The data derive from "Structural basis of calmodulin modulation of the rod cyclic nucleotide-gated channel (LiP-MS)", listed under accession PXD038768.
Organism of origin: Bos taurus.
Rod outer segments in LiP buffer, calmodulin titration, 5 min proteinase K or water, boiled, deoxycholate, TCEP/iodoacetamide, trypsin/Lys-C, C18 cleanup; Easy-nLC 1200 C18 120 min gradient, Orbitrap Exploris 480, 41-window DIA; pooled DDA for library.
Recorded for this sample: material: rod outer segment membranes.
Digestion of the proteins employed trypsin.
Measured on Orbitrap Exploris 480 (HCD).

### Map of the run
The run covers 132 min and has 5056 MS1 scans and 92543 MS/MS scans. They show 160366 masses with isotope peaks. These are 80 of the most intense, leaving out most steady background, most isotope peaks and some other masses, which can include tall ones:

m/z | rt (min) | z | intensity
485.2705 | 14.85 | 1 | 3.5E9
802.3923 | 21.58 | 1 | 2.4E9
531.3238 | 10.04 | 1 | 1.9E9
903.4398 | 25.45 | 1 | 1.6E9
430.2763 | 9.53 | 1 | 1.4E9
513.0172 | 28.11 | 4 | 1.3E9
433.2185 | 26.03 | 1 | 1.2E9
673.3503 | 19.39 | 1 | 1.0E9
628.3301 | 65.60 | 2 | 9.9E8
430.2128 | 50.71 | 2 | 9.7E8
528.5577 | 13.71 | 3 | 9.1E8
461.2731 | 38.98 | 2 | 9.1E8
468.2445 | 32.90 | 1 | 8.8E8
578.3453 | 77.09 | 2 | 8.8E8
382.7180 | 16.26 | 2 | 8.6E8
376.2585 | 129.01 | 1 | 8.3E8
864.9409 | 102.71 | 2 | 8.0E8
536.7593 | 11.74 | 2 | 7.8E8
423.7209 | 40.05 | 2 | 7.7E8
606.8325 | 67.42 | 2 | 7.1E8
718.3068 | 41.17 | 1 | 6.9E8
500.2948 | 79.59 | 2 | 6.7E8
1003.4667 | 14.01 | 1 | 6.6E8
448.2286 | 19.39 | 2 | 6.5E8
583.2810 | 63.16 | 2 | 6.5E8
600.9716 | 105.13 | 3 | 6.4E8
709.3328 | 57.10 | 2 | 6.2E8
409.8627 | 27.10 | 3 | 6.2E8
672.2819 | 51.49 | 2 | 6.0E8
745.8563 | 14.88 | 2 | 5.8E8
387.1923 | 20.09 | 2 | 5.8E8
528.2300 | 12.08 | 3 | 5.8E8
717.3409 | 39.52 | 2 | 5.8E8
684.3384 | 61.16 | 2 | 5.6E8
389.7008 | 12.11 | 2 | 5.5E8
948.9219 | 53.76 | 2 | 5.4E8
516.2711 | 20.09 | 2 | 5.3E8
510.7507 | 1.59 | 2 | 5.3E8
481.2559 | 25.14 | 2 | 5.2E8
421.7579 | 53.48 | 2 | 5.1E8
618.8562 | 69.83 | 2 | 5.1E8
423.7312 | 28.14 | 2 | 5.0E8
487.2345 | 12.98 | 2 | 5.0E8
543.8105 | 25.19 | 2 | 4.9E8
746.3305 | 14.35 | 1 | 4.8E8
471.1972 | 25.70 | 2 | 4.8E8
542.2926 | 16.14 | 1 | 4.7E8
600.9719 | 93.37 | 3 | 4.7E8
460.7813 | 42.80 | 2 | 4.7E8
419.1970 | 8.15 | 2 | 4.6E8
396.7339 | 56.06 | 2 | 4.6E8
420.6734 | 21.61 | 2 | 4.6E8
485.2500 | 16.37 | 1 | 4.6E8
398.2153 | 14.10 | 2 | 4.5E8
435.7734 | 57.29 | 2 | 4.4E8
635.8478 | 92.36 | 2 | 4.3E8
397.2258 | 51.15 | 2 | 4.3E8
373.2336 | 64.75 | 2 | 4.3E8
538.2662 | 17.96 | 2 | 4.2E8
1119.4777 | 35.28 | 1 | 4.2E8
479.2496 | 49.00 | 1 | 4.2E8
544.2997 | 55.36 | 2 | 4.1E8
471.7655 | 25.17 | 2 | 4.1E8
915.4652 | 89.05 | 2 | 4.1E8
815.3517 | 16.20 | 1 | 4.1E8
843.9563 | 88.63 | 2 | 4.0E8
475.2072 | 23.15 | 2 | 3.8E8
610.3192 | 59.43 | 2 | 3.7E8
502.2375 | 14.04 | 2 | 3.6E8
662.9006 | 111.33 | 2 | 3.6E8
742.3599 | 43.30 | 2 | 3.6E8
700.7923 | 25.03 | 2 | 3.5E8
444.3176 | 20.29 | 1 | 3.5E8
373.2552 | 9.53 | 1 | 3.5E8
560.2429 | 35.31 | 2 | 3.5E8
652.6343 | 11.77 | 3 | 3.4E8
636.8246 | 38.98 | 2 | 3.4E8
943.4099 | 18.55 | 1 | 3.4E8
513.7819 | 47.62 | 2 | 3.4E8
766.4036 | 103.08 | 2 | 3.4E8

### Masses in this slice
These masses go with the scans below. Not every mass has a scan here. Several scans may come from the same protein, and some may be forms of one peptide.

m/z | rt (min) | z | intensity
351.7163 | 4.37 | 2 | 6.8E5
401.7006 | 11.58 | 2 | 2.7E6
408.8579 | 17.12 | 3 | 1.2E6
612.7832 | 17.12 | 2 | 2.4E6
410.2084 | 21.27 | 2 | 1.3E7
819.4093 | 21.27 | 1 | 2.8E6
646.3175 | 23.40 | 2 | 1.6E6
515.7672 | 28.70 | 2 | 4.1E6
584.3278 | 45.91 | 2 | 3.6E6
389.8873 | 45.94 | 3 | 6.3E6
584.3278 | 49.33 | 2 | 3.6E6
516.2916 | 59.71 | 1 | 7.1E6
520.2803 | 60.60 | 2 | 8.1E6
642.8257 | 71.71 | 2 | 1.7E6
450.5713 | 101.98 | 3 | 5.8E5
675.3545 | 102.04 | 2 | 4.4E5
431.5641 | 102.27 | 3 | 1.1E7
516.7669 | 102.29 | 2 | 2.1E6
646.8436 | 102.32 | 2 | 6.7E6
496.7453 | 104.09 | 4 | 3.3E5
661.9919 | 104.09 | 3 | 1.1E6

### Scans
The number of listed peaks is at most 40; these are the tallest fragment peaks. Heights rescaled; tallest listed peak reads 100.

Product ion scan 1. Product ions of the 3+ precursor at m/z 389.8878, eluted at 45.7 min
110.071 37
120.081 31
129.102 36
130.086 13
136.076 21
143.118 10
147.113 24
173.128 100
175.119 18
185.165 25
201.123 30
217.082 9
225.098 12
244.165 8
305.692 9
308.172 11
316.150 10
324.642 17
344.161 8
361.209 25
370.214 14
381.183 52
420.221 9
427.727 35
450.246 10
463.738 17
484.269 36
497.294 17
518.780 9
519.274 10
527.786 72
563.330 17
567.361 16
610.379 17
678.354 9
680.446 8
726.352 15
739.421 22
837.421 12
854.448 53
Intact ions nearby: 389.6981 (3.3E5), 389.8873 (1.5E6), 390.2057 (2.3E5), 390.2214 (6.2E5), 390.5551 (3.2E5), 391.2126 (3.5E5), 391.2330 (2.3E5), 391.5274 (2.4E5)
Top candidate: LSLDELH(+57.02)RK
Confidence in the match: 0.75
Protein: Sodium/potassium-transporting ATPase subunit alpha-1 (ATP1A1, Q08DA1), if the peptide is right
Peak labels: {"110.071": "H immonium", "129.102": "y1-H2O", "130.086": "y1-NH3", "147.113": "y1", "173.128": "a2", "201.123": "b2", "305.692": "y4++", "308.172": "int LH(+57.02)", "316.150": "int SLD", "361.209": "y5-H2O++", "370.214": "y5++", "427.727": "y6++", "484.269": "y7++", "497.294": "y3", "518.780": "y8-H2O++", "519.274": "y8-NH3++", "527.786": "y8++", "610.379": "y4", "739.421": "y5", "837.421": "y6-NH3", "854.448": "y6"}

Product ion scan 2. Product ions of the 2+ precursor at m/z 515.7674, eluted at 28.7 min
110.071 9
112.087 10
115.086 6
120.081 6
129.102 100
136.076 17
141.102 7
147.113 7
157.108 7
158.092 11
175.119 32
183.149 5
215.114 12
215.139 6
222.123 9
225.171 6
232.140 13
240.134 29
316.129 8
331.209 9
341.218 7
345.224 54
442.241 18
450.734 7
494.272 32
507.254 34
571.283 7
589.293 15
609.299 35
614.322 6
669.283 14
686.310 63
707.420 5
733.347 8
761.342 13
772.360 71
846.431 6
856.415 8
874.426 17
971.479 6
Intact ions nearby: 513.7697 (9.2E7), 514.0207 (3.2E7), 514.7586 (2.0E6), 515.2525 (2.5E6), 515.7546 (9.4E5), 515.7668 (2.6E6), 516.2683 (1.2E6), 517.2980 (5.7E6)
Top candidate: RIGDEDIGR
Confidence in the match: 0.99
Protein: Peptidyl-prolyl cis-trans isomerase B (PPIB, P80311)
Peak labels: {"112.087": "R-NH3 immonium", "157.108": "y1-H2O", "158.092": "y1-NH3", "175.119": "y1", "215.114": "y2-NH3", "232.140": "y2", "345.224": "y3", "442.241": "b4", "507.254": "precursor-NH3++", "571.283": "b5", "589.293": "y5", "669.283": "b6-NH3", "686.310": "b6", "761.342": "y7", "856.415": "b8", "874.426": "y8"}

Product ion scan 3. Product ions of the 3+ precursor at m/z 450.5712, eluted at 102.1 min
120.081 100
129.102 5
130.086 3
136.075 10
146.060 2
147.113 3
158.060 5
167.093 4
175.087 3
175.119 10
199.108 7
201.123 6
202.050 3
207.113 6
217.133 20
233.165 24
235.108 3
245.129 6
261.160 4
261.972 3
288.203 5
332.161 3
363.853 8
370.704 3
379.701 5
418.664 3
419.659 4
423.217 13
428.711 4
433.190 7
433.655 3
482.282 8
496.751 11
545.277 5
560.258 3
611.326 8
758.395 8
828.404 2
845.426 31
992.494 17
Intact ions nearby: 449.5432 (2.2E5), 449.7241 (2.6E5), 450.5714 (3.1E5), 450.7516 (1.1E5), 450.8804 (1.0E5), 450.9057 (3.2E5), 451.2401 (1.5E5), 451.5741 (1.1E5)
Top candidate: FLPFSFEH(+57.02)IR
Confidence in the match: 0.90
Protein: V-type proton ATPase 116 kDa subunit a 1 (ATP6V0A1, Q29466)
Peak labels: {"120.081": "F immonium", "175.119": "y1", "207.113": "int FS-CO", "217.133": "int PF-CO", "233.165": "a2", "235.108": "int FS", "245.129": "int PF", "261.160": "b2", "288.203": "y2", "332.161": "int PFS", "363.853": "y8+++", "379.701": "y5++", "423.217": "y6++", "482.282": "y3", "496.751": "y7++", "545.277": "y8++", "611.326": "y4", "758.395": "y5", "828.404": "y6-NH3", "845.426": "y6", "992.494": "y7"}

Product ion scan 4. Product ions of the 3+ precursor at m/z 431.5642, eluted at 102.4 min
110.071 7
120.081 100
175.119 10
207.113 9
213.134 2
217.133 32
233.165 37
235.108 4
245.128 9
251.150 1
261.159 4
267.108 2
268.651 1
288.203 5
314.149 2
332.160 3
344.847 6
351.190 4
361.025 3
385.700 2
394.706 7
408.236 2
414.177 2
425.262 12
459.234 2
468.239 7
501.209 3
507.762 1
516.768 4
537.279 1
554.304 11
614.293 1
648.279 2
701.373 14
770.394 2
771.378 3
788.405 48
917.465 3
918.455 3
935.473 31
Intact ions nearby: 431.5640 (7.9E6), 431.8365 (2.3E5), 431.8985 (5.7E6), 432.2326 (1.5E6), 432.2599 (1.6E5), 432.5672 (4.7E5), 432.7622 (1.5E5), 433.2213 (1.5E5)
Against scan 3, this peptide measures about 57.02 Da lighter. Recurring here: scan 3's b2, y1 and y2. Moved by the same mass, divided by the ion's charge: that scan's y3 to 425.262, y4 to 554.304, y5 to 701.373, y5++ to 351.190, y6 to 788.405.
Top candidate: FLPFSFEHIR
Confidence in the match: 0.99
Protein: V-type proton ATPase 116 kDa subunit a 1 (ATP6V0A1, Q29466)
Peak labels: {"110.071": "H immonium", "120.081": "F immonium", "175.119": "y1", "207.113": "int FS-CO", "213.134": "y3++", "217.133": "int PF-CO", "233.165": "a2", "235.108": "int FS", "245.128": "int PF", "251.150": "int HI", "261.159": "b2", "267.108": "int EH", "268.651": "y4-H2O++", "288.203": "y2", "314.149": "int PFS-H2O", "332.160": "int PFS", "344.847": "y8+++", "351.190": "y5++", "385.700": "y6-H2O++", "394.706": "y6++", "408.236": "y3-NH3", "414.177": "int FEH", "425.262": "y3", "459.234": "y7-H2O++", "468.239": "y7++", "501.209": "int SFEH", "507.762": "y8-H2O++", "516.768": "y8++", "537.279": "y4-NH3", "554.304": "y4", "701.373": "y5", "770.394": "y6-H2O", "771.378": "y6-NH3", "788.405": "y6", "917.465": "y7-H2O", "918.455": "y7-NH3", "935.473": "y7"}

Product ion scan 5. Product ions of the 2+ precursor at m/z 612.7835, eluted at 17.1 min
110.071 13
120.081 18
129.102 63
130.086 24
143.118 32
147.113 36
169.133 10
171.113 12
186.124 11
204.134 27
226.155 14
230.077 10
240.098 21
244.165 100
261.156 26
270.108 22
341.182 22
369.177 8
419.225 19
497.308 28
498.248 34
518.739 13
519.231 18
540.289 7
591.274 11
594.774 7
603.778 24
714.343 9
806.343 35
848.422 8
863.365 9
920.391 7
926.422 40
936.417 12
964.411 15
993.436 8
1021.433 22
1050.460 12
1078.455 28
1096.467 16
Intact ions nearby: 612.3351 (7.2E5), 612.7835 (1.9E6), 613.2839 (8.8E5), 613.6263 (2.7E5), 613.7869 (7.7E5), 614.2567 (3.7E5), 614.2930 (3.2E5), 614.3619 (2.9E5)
Top candidate: GGDFTRGDGTGGK
Confidence in the match: 0.99
Protein: Peptidyl-prolyl cis-trans isomerase B (PPIB, P80311)
Peak labels: {"120.081": "F immonium", "129.102": "y1-H2O", "130.086": "y1-NH3", "147.113": "y1", "186.124": "y2-H2O", "204.134": "y2", "230.077": "b3", "261.156": "y3", "419.225": "y5", "498.248": "y10++", "591.274": "y7", "603.778": "precursor-H2O++", "806.343": "b8", "848.422": "y9", "863.365": "b9", "936.417": "a10", "964.411": "b10", "993.436": "a11", "1021.433": "b11", "1050.460": "a12", "1078.455": "b12"}

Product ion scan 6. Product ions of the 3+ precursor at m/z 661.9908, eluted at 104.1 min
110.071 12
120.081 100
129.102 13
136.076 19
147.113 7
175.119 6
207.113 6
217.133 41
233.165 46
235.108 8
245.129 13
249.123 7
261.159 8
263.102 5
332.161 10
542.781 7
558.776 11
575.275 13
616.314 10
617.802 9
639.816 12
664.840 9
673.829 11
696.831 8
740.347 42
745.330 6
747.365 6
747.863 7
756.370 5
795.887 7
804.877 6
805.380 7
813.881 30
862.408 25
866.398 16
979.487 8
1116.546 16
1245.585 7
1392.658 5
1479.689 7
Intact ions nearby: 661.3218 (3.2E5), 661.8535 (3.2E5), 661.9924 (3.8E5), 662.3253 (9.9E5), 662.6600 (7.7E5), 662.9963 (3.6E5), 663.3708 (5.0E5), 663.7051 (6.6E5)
Against scan 3, this peptide measures about 634.26 Da heavier. Shared peaks include that scan's b2. Shifted by that mass, divided by the ion's charge: scan 3's y3 to 1116.546 (y9 here), y4 to 1245.585 (y10 here), y5 to 1392.658 (y11 here), y5++ to 696.831 (y11++ here), y6 to 1479.689 (y12 here).
Top candidate: FLPFSFEHIREGKFDD
Confidence in the match: 0.99
Protein: V-type proton ATPase 116 kDa subunit a 1 (ATP6V0A1, Q29466)
Peak labels: {"110.071": "H immonium", "120.081": "F immonium", "207.113": "int FS-CO", "217.133": "int PF-CO", "233.165": "a2", "235.108": "int FS", "245.129": "int PF", "261.159": "b2", "263.102": "int FD", "332.161": "int PFS", "558.776": "y9++", "575.275": "y14+++", "696.831": "y11++", "740.347": "y12++", "745.330": "int PFSFEH", "804.877": "y13-H2O++", "805.380": "y13-H2O++ isotope", "813.881": "y13++", "862.408": "y14++", "866.398": "y7", "979.487": "y8", "1116.546": "y9", "1245.585": "y10", "1392.658": "y11", "1479.689": "y12"}

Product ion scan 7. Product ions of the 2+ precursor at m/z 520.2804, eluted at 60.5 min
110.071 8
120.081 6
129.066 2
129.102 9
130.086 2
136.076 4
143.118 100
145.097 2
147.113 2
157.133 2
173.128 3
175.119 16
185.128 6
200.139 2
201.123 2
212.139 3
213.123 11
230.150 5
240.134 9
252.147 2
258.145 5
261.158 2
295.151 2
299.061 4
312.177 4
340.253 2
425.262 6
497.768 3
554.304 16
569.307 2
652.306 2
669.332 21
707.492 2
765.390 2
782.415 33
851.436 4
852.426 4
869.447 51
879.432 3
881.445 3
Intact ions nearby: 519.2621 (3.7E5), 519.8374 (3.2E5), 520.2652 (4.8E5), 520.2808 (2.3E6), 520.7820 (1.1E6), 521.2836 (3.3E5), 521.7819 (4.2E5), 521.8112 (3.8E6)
Top candidate: (+57.02)-LSLDELHR
Confidence in the match: 0.85
Protein: Sodium/potassium-transporting ATPase subunit alpha-1 (ATP1A1, Q08DA1)
Peak labels: {"110.071": "H immonium", "143.118": "a1", "173.128": "int SL-CO", "175.119": "y1", "201.123": "int SL", "230.150": "a2", "240.134": "b2-H2O", "258.145": "b2", "295.151": "y2-NH3", "312.177": "y2", "425.262": "y3", "554.304": "y4", "652.306": "y5-NH3", "669.332": "y5", "765.390": "y6-NH3", "782.415": "y6", "851.436": "y7-H2O", "852.426": "y7-NH3", "869.447": "y7"}

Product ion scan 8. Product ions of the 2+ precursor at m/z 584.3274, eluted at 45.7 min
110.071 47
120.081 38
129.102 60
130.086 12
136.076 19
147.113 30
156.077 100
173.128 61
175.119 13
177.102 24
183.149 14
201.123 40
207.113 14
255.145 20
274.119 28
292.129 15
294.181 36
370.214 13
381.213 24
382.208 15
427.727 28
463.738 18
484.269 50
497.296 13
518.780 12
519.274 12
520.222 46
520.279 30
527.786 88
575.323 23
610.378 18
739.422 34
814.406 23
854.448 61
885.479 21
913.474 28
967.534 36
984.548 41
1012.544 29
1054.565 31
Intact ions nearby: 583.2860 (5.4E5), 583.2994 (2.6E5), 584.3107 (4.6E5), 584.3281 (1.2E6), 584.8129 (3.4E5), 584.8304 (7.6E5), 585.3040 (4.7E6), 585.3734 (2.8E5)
Top candidate: LSLDELH(+57.02)RK
Confidence in the match: 0.75
Protein: Sodium/potassium-transporting ATPase subunit alpha-1 (ATP1A1, Q08DA1), if the peptide is right
Peak labels: {"110.071": "H immonium", "129.102": "y1-H2O", "130.086": "y1-NH3", "147.113": "y1", "173.128": "a2", "201.123": "b2", "370.214": "y5++", "427.727": "y6++", "484.269": "y7++", "497.296": "y3", "518.780": "y8-H2O++", "519.274": "y8-NH3++", "527.786": "y8++", "575.323": "precursor-H2O++", "610.378": "y4", "739.422": "y5", "854.448": "y6", "967.534": "y7", "1054.565": "y8"}

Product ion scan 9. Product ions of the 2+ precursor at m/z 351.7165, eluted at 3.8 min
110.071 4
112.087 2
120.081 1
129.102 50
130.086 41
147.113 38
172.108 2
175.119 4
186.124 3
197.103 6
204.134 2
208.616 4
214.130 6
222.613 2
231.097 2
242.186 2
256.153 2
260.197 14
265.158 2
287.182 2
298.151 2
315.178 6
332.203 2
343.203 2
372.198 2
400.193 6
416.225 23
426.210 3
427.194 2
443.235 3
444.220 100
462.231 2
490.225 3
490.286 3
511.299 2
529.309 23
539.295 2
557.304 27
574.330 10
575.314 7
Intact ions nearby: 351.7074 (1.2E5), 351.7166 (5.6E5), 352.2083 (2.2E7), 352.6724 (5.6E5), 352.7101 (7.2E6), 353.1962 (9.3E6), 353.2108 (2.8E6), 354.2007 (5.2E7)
Top candidate: unknown

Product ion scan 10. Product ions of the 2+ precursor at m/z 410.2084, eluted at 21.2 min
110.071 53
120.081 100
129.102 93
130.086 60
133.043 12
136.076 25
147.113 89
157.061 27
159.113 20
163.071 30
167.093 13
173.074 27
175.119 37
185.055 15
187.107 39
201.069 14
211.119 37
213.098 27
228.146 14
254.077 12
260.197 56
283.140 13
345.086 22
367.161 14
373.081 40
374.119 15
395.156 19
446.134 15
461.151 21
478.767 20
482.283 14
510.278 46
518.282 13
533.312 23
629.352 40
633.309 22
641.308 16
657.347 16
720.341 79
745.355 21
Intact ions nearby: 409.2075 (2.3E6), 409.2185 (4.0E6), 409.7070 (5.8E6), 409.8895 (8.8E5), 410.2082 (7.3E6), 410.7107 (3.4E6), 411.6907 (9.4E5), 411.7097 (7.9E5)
Top candidate: VSDEELK
Confidence in the match: 0.99
Protein: MICOS complex subunit MIC19 (CHCHD3, Q5E9D3)
Peak labels: {"129.102": "y1-H2O", "130.086": "y1-NH3", "147.113": "y1", "159.113": "a2", "187.107": "b2", "260.197": "y2", "374.119": "int DEE", "461.151": "int SDEE", "518.282": "y4", "633.309": "y5", "720.341": "y6"}

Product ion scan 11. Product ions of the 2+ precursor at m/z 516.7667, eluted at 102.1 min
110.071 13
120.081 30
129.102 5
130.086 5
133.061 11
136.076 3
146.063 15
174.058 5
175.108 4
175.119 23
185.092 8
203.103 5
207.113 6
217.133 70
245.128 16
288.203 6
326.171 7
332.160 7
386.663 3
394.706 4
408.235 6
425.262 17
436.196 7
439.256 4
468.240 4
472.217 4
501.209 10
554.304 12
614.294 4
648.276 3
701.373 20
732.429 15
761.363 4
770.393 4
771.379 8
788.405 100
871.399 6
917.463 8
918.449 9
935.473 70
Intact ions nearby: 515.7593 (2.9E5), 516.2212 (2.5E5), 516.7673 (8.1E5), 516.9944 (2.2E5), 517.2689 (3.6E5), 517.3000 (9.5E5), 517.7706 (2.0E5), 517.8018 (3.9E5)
Compared with scan 4, the neutral mass is about 260.15 Da lighter. The two peak together, so the shorter may have broken off the longer in the ion source. Shared peaks include that scan's y2, y3, y4, y5, y6, y6++, y7 and y7++.
Top candidate: PFSFEHIR
Confidence in the match: 0.99
Protein: V-type proton ATPase 116 kDa subunit a 1 (ATP6V0A1, Q29466)
Peak labels: {"110.071": "H immonium", "120.081": "F immonium", "175.119": "y1", "217.133": "a2", "245.128": "b2", "288.203": "y2", "332.160": "b3", "394.706": "y6++", "408.235": "y3-NH3", "425.262": "y3", "468.240": "y7++", "501.209": "int SFEH", "554.304": "y4", "701.373": "y5", "770.393": "y6-H2O", "771.379": "y6-NH3", "788.405": "y6", "917.463": "y7-H2O", "918.449": "y7-NH3", "935.473": "y7"}

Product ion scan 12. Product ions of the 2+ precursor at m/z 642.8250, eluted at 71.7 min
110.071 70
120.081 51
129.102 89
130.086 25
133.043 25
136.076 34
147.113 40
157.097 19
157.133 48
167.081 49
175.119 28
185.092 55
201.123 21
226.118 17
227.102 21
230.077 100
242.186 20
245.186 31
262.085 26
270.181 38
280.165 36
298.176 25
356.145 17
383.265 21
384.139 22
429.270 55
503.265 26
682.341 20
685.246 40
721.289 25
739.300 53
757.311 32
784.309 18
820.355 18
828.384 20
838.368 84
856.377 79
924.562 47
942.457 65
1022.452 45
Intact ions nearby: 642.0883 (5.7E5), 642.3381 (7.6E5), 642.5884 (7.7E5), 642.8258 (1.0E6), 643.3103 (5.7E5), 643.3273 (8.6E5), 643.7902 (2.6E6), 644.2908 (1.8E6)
Top candidate: GTEHSGSTVPSIL
Confidence in the match: 0.85
Protein: V-type proton ATPase 116 kDa subunit a 1 (ATP6V0A1, Q29466)
Peak labels: {"110.071": "H immonium", "245.186": "y2", "280.165": "int TVP-H2O", "298.176": "int TVP", "429.270": "y4", "739.300": "b8-H2O", "757.311": "b8", "828.384": "a9", "838.368": "b9-H2O", "856.377": "b9", "1022.452": "b11-H2O"}

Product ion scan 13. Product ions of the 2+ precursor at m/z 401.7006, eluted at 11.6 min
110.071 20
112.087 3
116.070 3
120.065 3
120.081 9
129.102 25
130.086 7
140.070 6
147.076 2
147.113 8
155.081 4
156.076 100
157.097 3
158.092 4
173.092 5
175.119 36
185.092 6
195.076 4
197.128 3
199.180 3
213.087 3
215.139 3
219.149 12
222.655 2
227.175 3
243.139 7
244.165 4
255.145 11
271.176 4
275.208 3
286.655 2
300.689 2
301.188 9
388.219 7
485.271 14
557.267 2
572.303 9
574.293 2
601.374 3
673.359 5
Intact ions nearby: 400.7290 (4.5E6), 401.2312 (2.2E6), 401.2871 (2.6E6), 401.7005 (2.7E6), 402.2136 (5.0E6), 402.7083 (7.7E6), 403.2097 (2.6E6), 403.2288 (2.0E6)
Top candidate: ETSPSGPK
Confidence in the match: 0.99
Protein: MICOS complex subunit MIC19 (CHCHD3, Q5E9D3)
Peak labels: {"129.102": "y1-H2O", "130.086": "y1-NH3", "147.113": "y1", "213.087": "b2-H2O", "243.139": "y5++", "244.165": "y2", "286.655": "y6++", "301.188": "y3", "388.219": "y4", "485.271": "y5", "572.303": "y6"}

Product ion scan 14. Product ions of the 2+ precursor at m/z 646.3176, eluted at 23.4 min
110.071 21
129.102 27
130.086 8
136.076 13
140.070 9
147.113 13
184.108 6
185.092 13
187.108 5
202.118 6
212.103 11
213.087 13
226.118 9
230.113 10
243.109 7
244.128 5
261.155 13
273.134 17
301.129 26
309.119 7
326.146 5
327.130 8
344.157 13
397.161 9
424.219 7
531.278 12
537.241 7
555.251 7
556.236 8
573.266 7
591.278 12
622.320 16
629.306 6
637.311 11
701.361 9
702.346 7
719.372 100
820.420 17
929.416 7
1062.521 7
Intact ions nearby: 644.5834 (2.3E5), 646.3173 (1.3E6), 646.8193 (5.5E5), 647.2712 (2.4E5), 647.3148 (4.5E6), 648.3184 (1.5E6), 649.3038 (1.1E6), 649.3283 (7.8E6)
Top candidate: QTNQTPPTYNK
Confidence in the match: 0.99
Protein: V-type proton ATPase 116 kDa subunit a 1 (ATP6V0A1, Q29466)
Peak labels: {"129.102": "y1-H2O", "130.086": "y1-NH3", "136.076": "Y immonium", "147.113": "y1", "202.118": "a2", "212.103": "b2-H2O", "213.087": "b2-NH3", "230.113": "b2", "243.109": "int NQ", "244.128": "y2-NH3", "261.155": "y2", "326.146": "b3-H2O", "327.130": "b3-NH3", "344.157": "b3", "424.219": "y3", "555.251": "b5-H2O", "556.236": "b5-NH3", "573.266": "b5", "622.320": "y5", "637.311": "precursor-H2O++", "701.361": "y6-H2O", "702.346": "y6-NH3", "719.372": "y6", "820.420": "y7", "1062.521": "y9"}

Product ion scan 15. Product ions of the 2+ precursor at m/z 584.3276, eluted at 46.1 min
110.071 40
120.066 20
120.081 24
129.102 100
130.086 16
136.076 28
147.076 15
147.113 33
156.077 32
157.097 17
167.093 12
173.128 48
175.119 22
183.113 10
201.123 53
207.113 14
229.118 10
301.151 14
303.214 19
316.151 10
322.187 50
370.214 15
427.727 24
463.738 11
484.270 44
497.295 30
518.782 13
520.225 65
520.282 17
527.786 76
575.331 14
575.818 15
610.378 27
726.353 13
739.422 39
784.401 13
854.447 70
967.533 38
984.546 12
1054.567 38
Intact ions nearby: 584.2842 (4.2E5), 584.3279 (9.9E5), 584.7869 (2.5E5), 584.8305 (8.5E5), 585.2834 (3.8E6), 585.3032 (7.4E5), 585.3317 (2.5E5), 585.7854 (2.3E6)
Top candidate: LSLDELH(+57.02)RK
Confidence in the match: 0.90
Protein: Sodium/potassium-transporting ATPase subunit alpha-1 (ATP1A1, Q08DA1)
Peak labels: {"110.071": "H immonium", "129.102": "y1-H2O", "130.086": "y1-NH3", "147.113": "y1", "173.128": "a2", "183.113": "b2-H2O", "201.123": "b2", "229.118": "int LD", "303.214": "y2", "316.151": "int SLD", "370.214": "y5++", "427.727": "y6++", "484.270": "y7++", "497.295": "y3", "518.782": "y8-H2O++", "527.786": "y8++", "575.818": "precursor-NH3++", "610.378": "y4", "739.422": "y5", "854.447": "y6", "967.533": "y7", "1054.567": "y8"}

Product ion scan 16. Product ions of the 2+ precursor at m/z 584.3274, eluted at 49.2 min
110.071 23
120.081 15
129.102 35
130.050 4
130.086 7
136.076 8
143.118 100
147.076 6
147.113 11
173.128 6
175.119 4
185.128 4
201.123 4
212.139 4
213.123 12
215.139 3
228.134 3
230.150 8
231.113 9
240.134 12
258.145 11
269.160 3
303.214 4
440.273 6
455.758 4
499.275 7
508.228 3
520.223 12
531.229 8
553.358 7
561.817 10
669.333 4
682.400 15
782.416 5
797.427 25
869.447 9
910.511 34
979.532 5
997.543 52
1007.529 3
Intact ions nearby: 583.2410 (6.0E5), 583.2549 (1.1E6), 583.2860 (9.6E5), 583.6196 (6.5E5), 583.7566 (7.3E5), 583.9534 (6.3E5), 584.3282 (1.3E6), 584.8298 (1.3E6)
Compared with scan 7, the neutral mass is about 128.09 Da heavier. Shared peaks include that scan's b2. Moved by the same mass: that scan's y1 to 303.214 (y2 here), y2 to 440.273 (y3 here), y3 to 553.358 (y4 here), y4 to 682.400 (y5 here), y5 to 797.427 (y6 here).
Top candidate: (+57.02)-LSLDELHRK
Confidence in the match: 0.80
Protein: Sodium/potassium-transporting ATPase subunit alpha-1 (ATP1A1, Q08DA1), if the peptide is right
Peak labels: {"110.071": "H immonium", "129.102": "y1-H2O", "130.086": "y1-NH3", "143.118": "a1", "147.113": "y1", "173.128": "int SL-CO", "201.123": "int SL", "230.150": "a2", "240.134": "b2-H2O", "258.145": "b2", "303.214": "y2", "440.273": "y3", "455.758": "y7++", "499.275": "y8++", "553.358": "y4", "682.400": "y5", "797.427": "y6", "910.511": "y7", "979.532": "y8-H2O", "997.543": "y8"}

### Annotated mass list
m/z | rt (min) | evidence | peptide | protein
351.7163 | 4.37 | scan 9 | not assigned | -
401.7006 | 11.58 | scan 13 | ETSPSGPK | CHCHD3
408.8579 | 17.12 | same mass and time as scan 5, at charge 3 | GGDFTRGDGTGGK | PPIB
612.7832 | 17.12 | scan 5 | GGDFTRGDGTGGK | PPIB
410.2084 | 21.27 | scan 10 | VSDEELK | CHCHD3
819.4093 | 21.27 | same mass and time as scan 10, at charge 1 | VSDEELK | CHCHD3
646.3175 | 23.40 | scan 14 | QTNQTPPTYNK | ATP6V0A1
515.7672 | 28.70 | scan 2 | RIGDEDIGR | PPIB
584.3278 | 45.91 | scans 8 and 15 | LSLDELH(+57.02)RK | ATP1A1
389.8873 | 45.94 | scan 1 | LSLDELH(+57.02)RK (uncertain) | ATP1A1, if the peptide is right
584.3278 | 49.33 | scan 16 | (+57.02)-LSLDELHRK (uncertain) | ATP1A1, if the peptide is right
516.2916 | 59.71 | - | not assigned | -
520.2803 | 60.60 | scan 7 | (+57.02)-LSLDELHR | ATP1A1
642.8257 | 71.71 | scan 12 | GTEHSGSTVPSIL | ATP6V0A1
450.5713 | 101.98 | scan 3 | FLPFSFEH(+57.02)IR | ATP6V0A1
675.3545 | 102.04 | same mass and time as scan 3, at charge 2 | FLPFSFEH(+57.02)IR | ATP6V0A1
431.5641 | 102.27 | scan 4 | FLPFSFEHIR | ATP6V0A1
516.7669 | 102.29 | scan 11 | PFSFEHIR | ATP6V0A1
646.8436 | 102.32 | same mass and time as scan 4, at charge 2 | FLPFSFEHIR | ATP6V0A1
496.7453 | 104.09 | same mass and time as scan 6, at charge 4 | FLPFSFEHIREGKFDD | ATP6V0A1
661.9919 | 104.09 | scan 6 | FLPFSFEHIREGKFDD | ATP6V0A1

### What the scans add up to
- Scans 2 and 5: 2 peptides of Peptidyl-prolyl cis-trans isomerase B (PPIB, P80311). These scans cover residues 51-59 and 104-116 of its 216 residues.
- Scans 3, 4, 6, 11, 12 and 14: 5 peptides of V-type proton ATPase 116 kDa subunit a 1 (ATP6V0A1, Q29466). These scans cover residues 340-352, 356-366 and 823-838 of its 838 residues.
- Scans 7 and 15: 2 peptides of Sodium/potassium-transporting ATPase subunit alpha-1 (ATP1A1, Q08DA1). These scans cover residues 44-52 of its 1021 residues. Scans 1, 8 and 16 may belong here too.
- Scans 10 and 13: 2 peptides of MICOS complex subunit MIC19 (CHCHD3, Q5E9D3). These scans cover residues 38-45 and 57-63 of its 227 residues.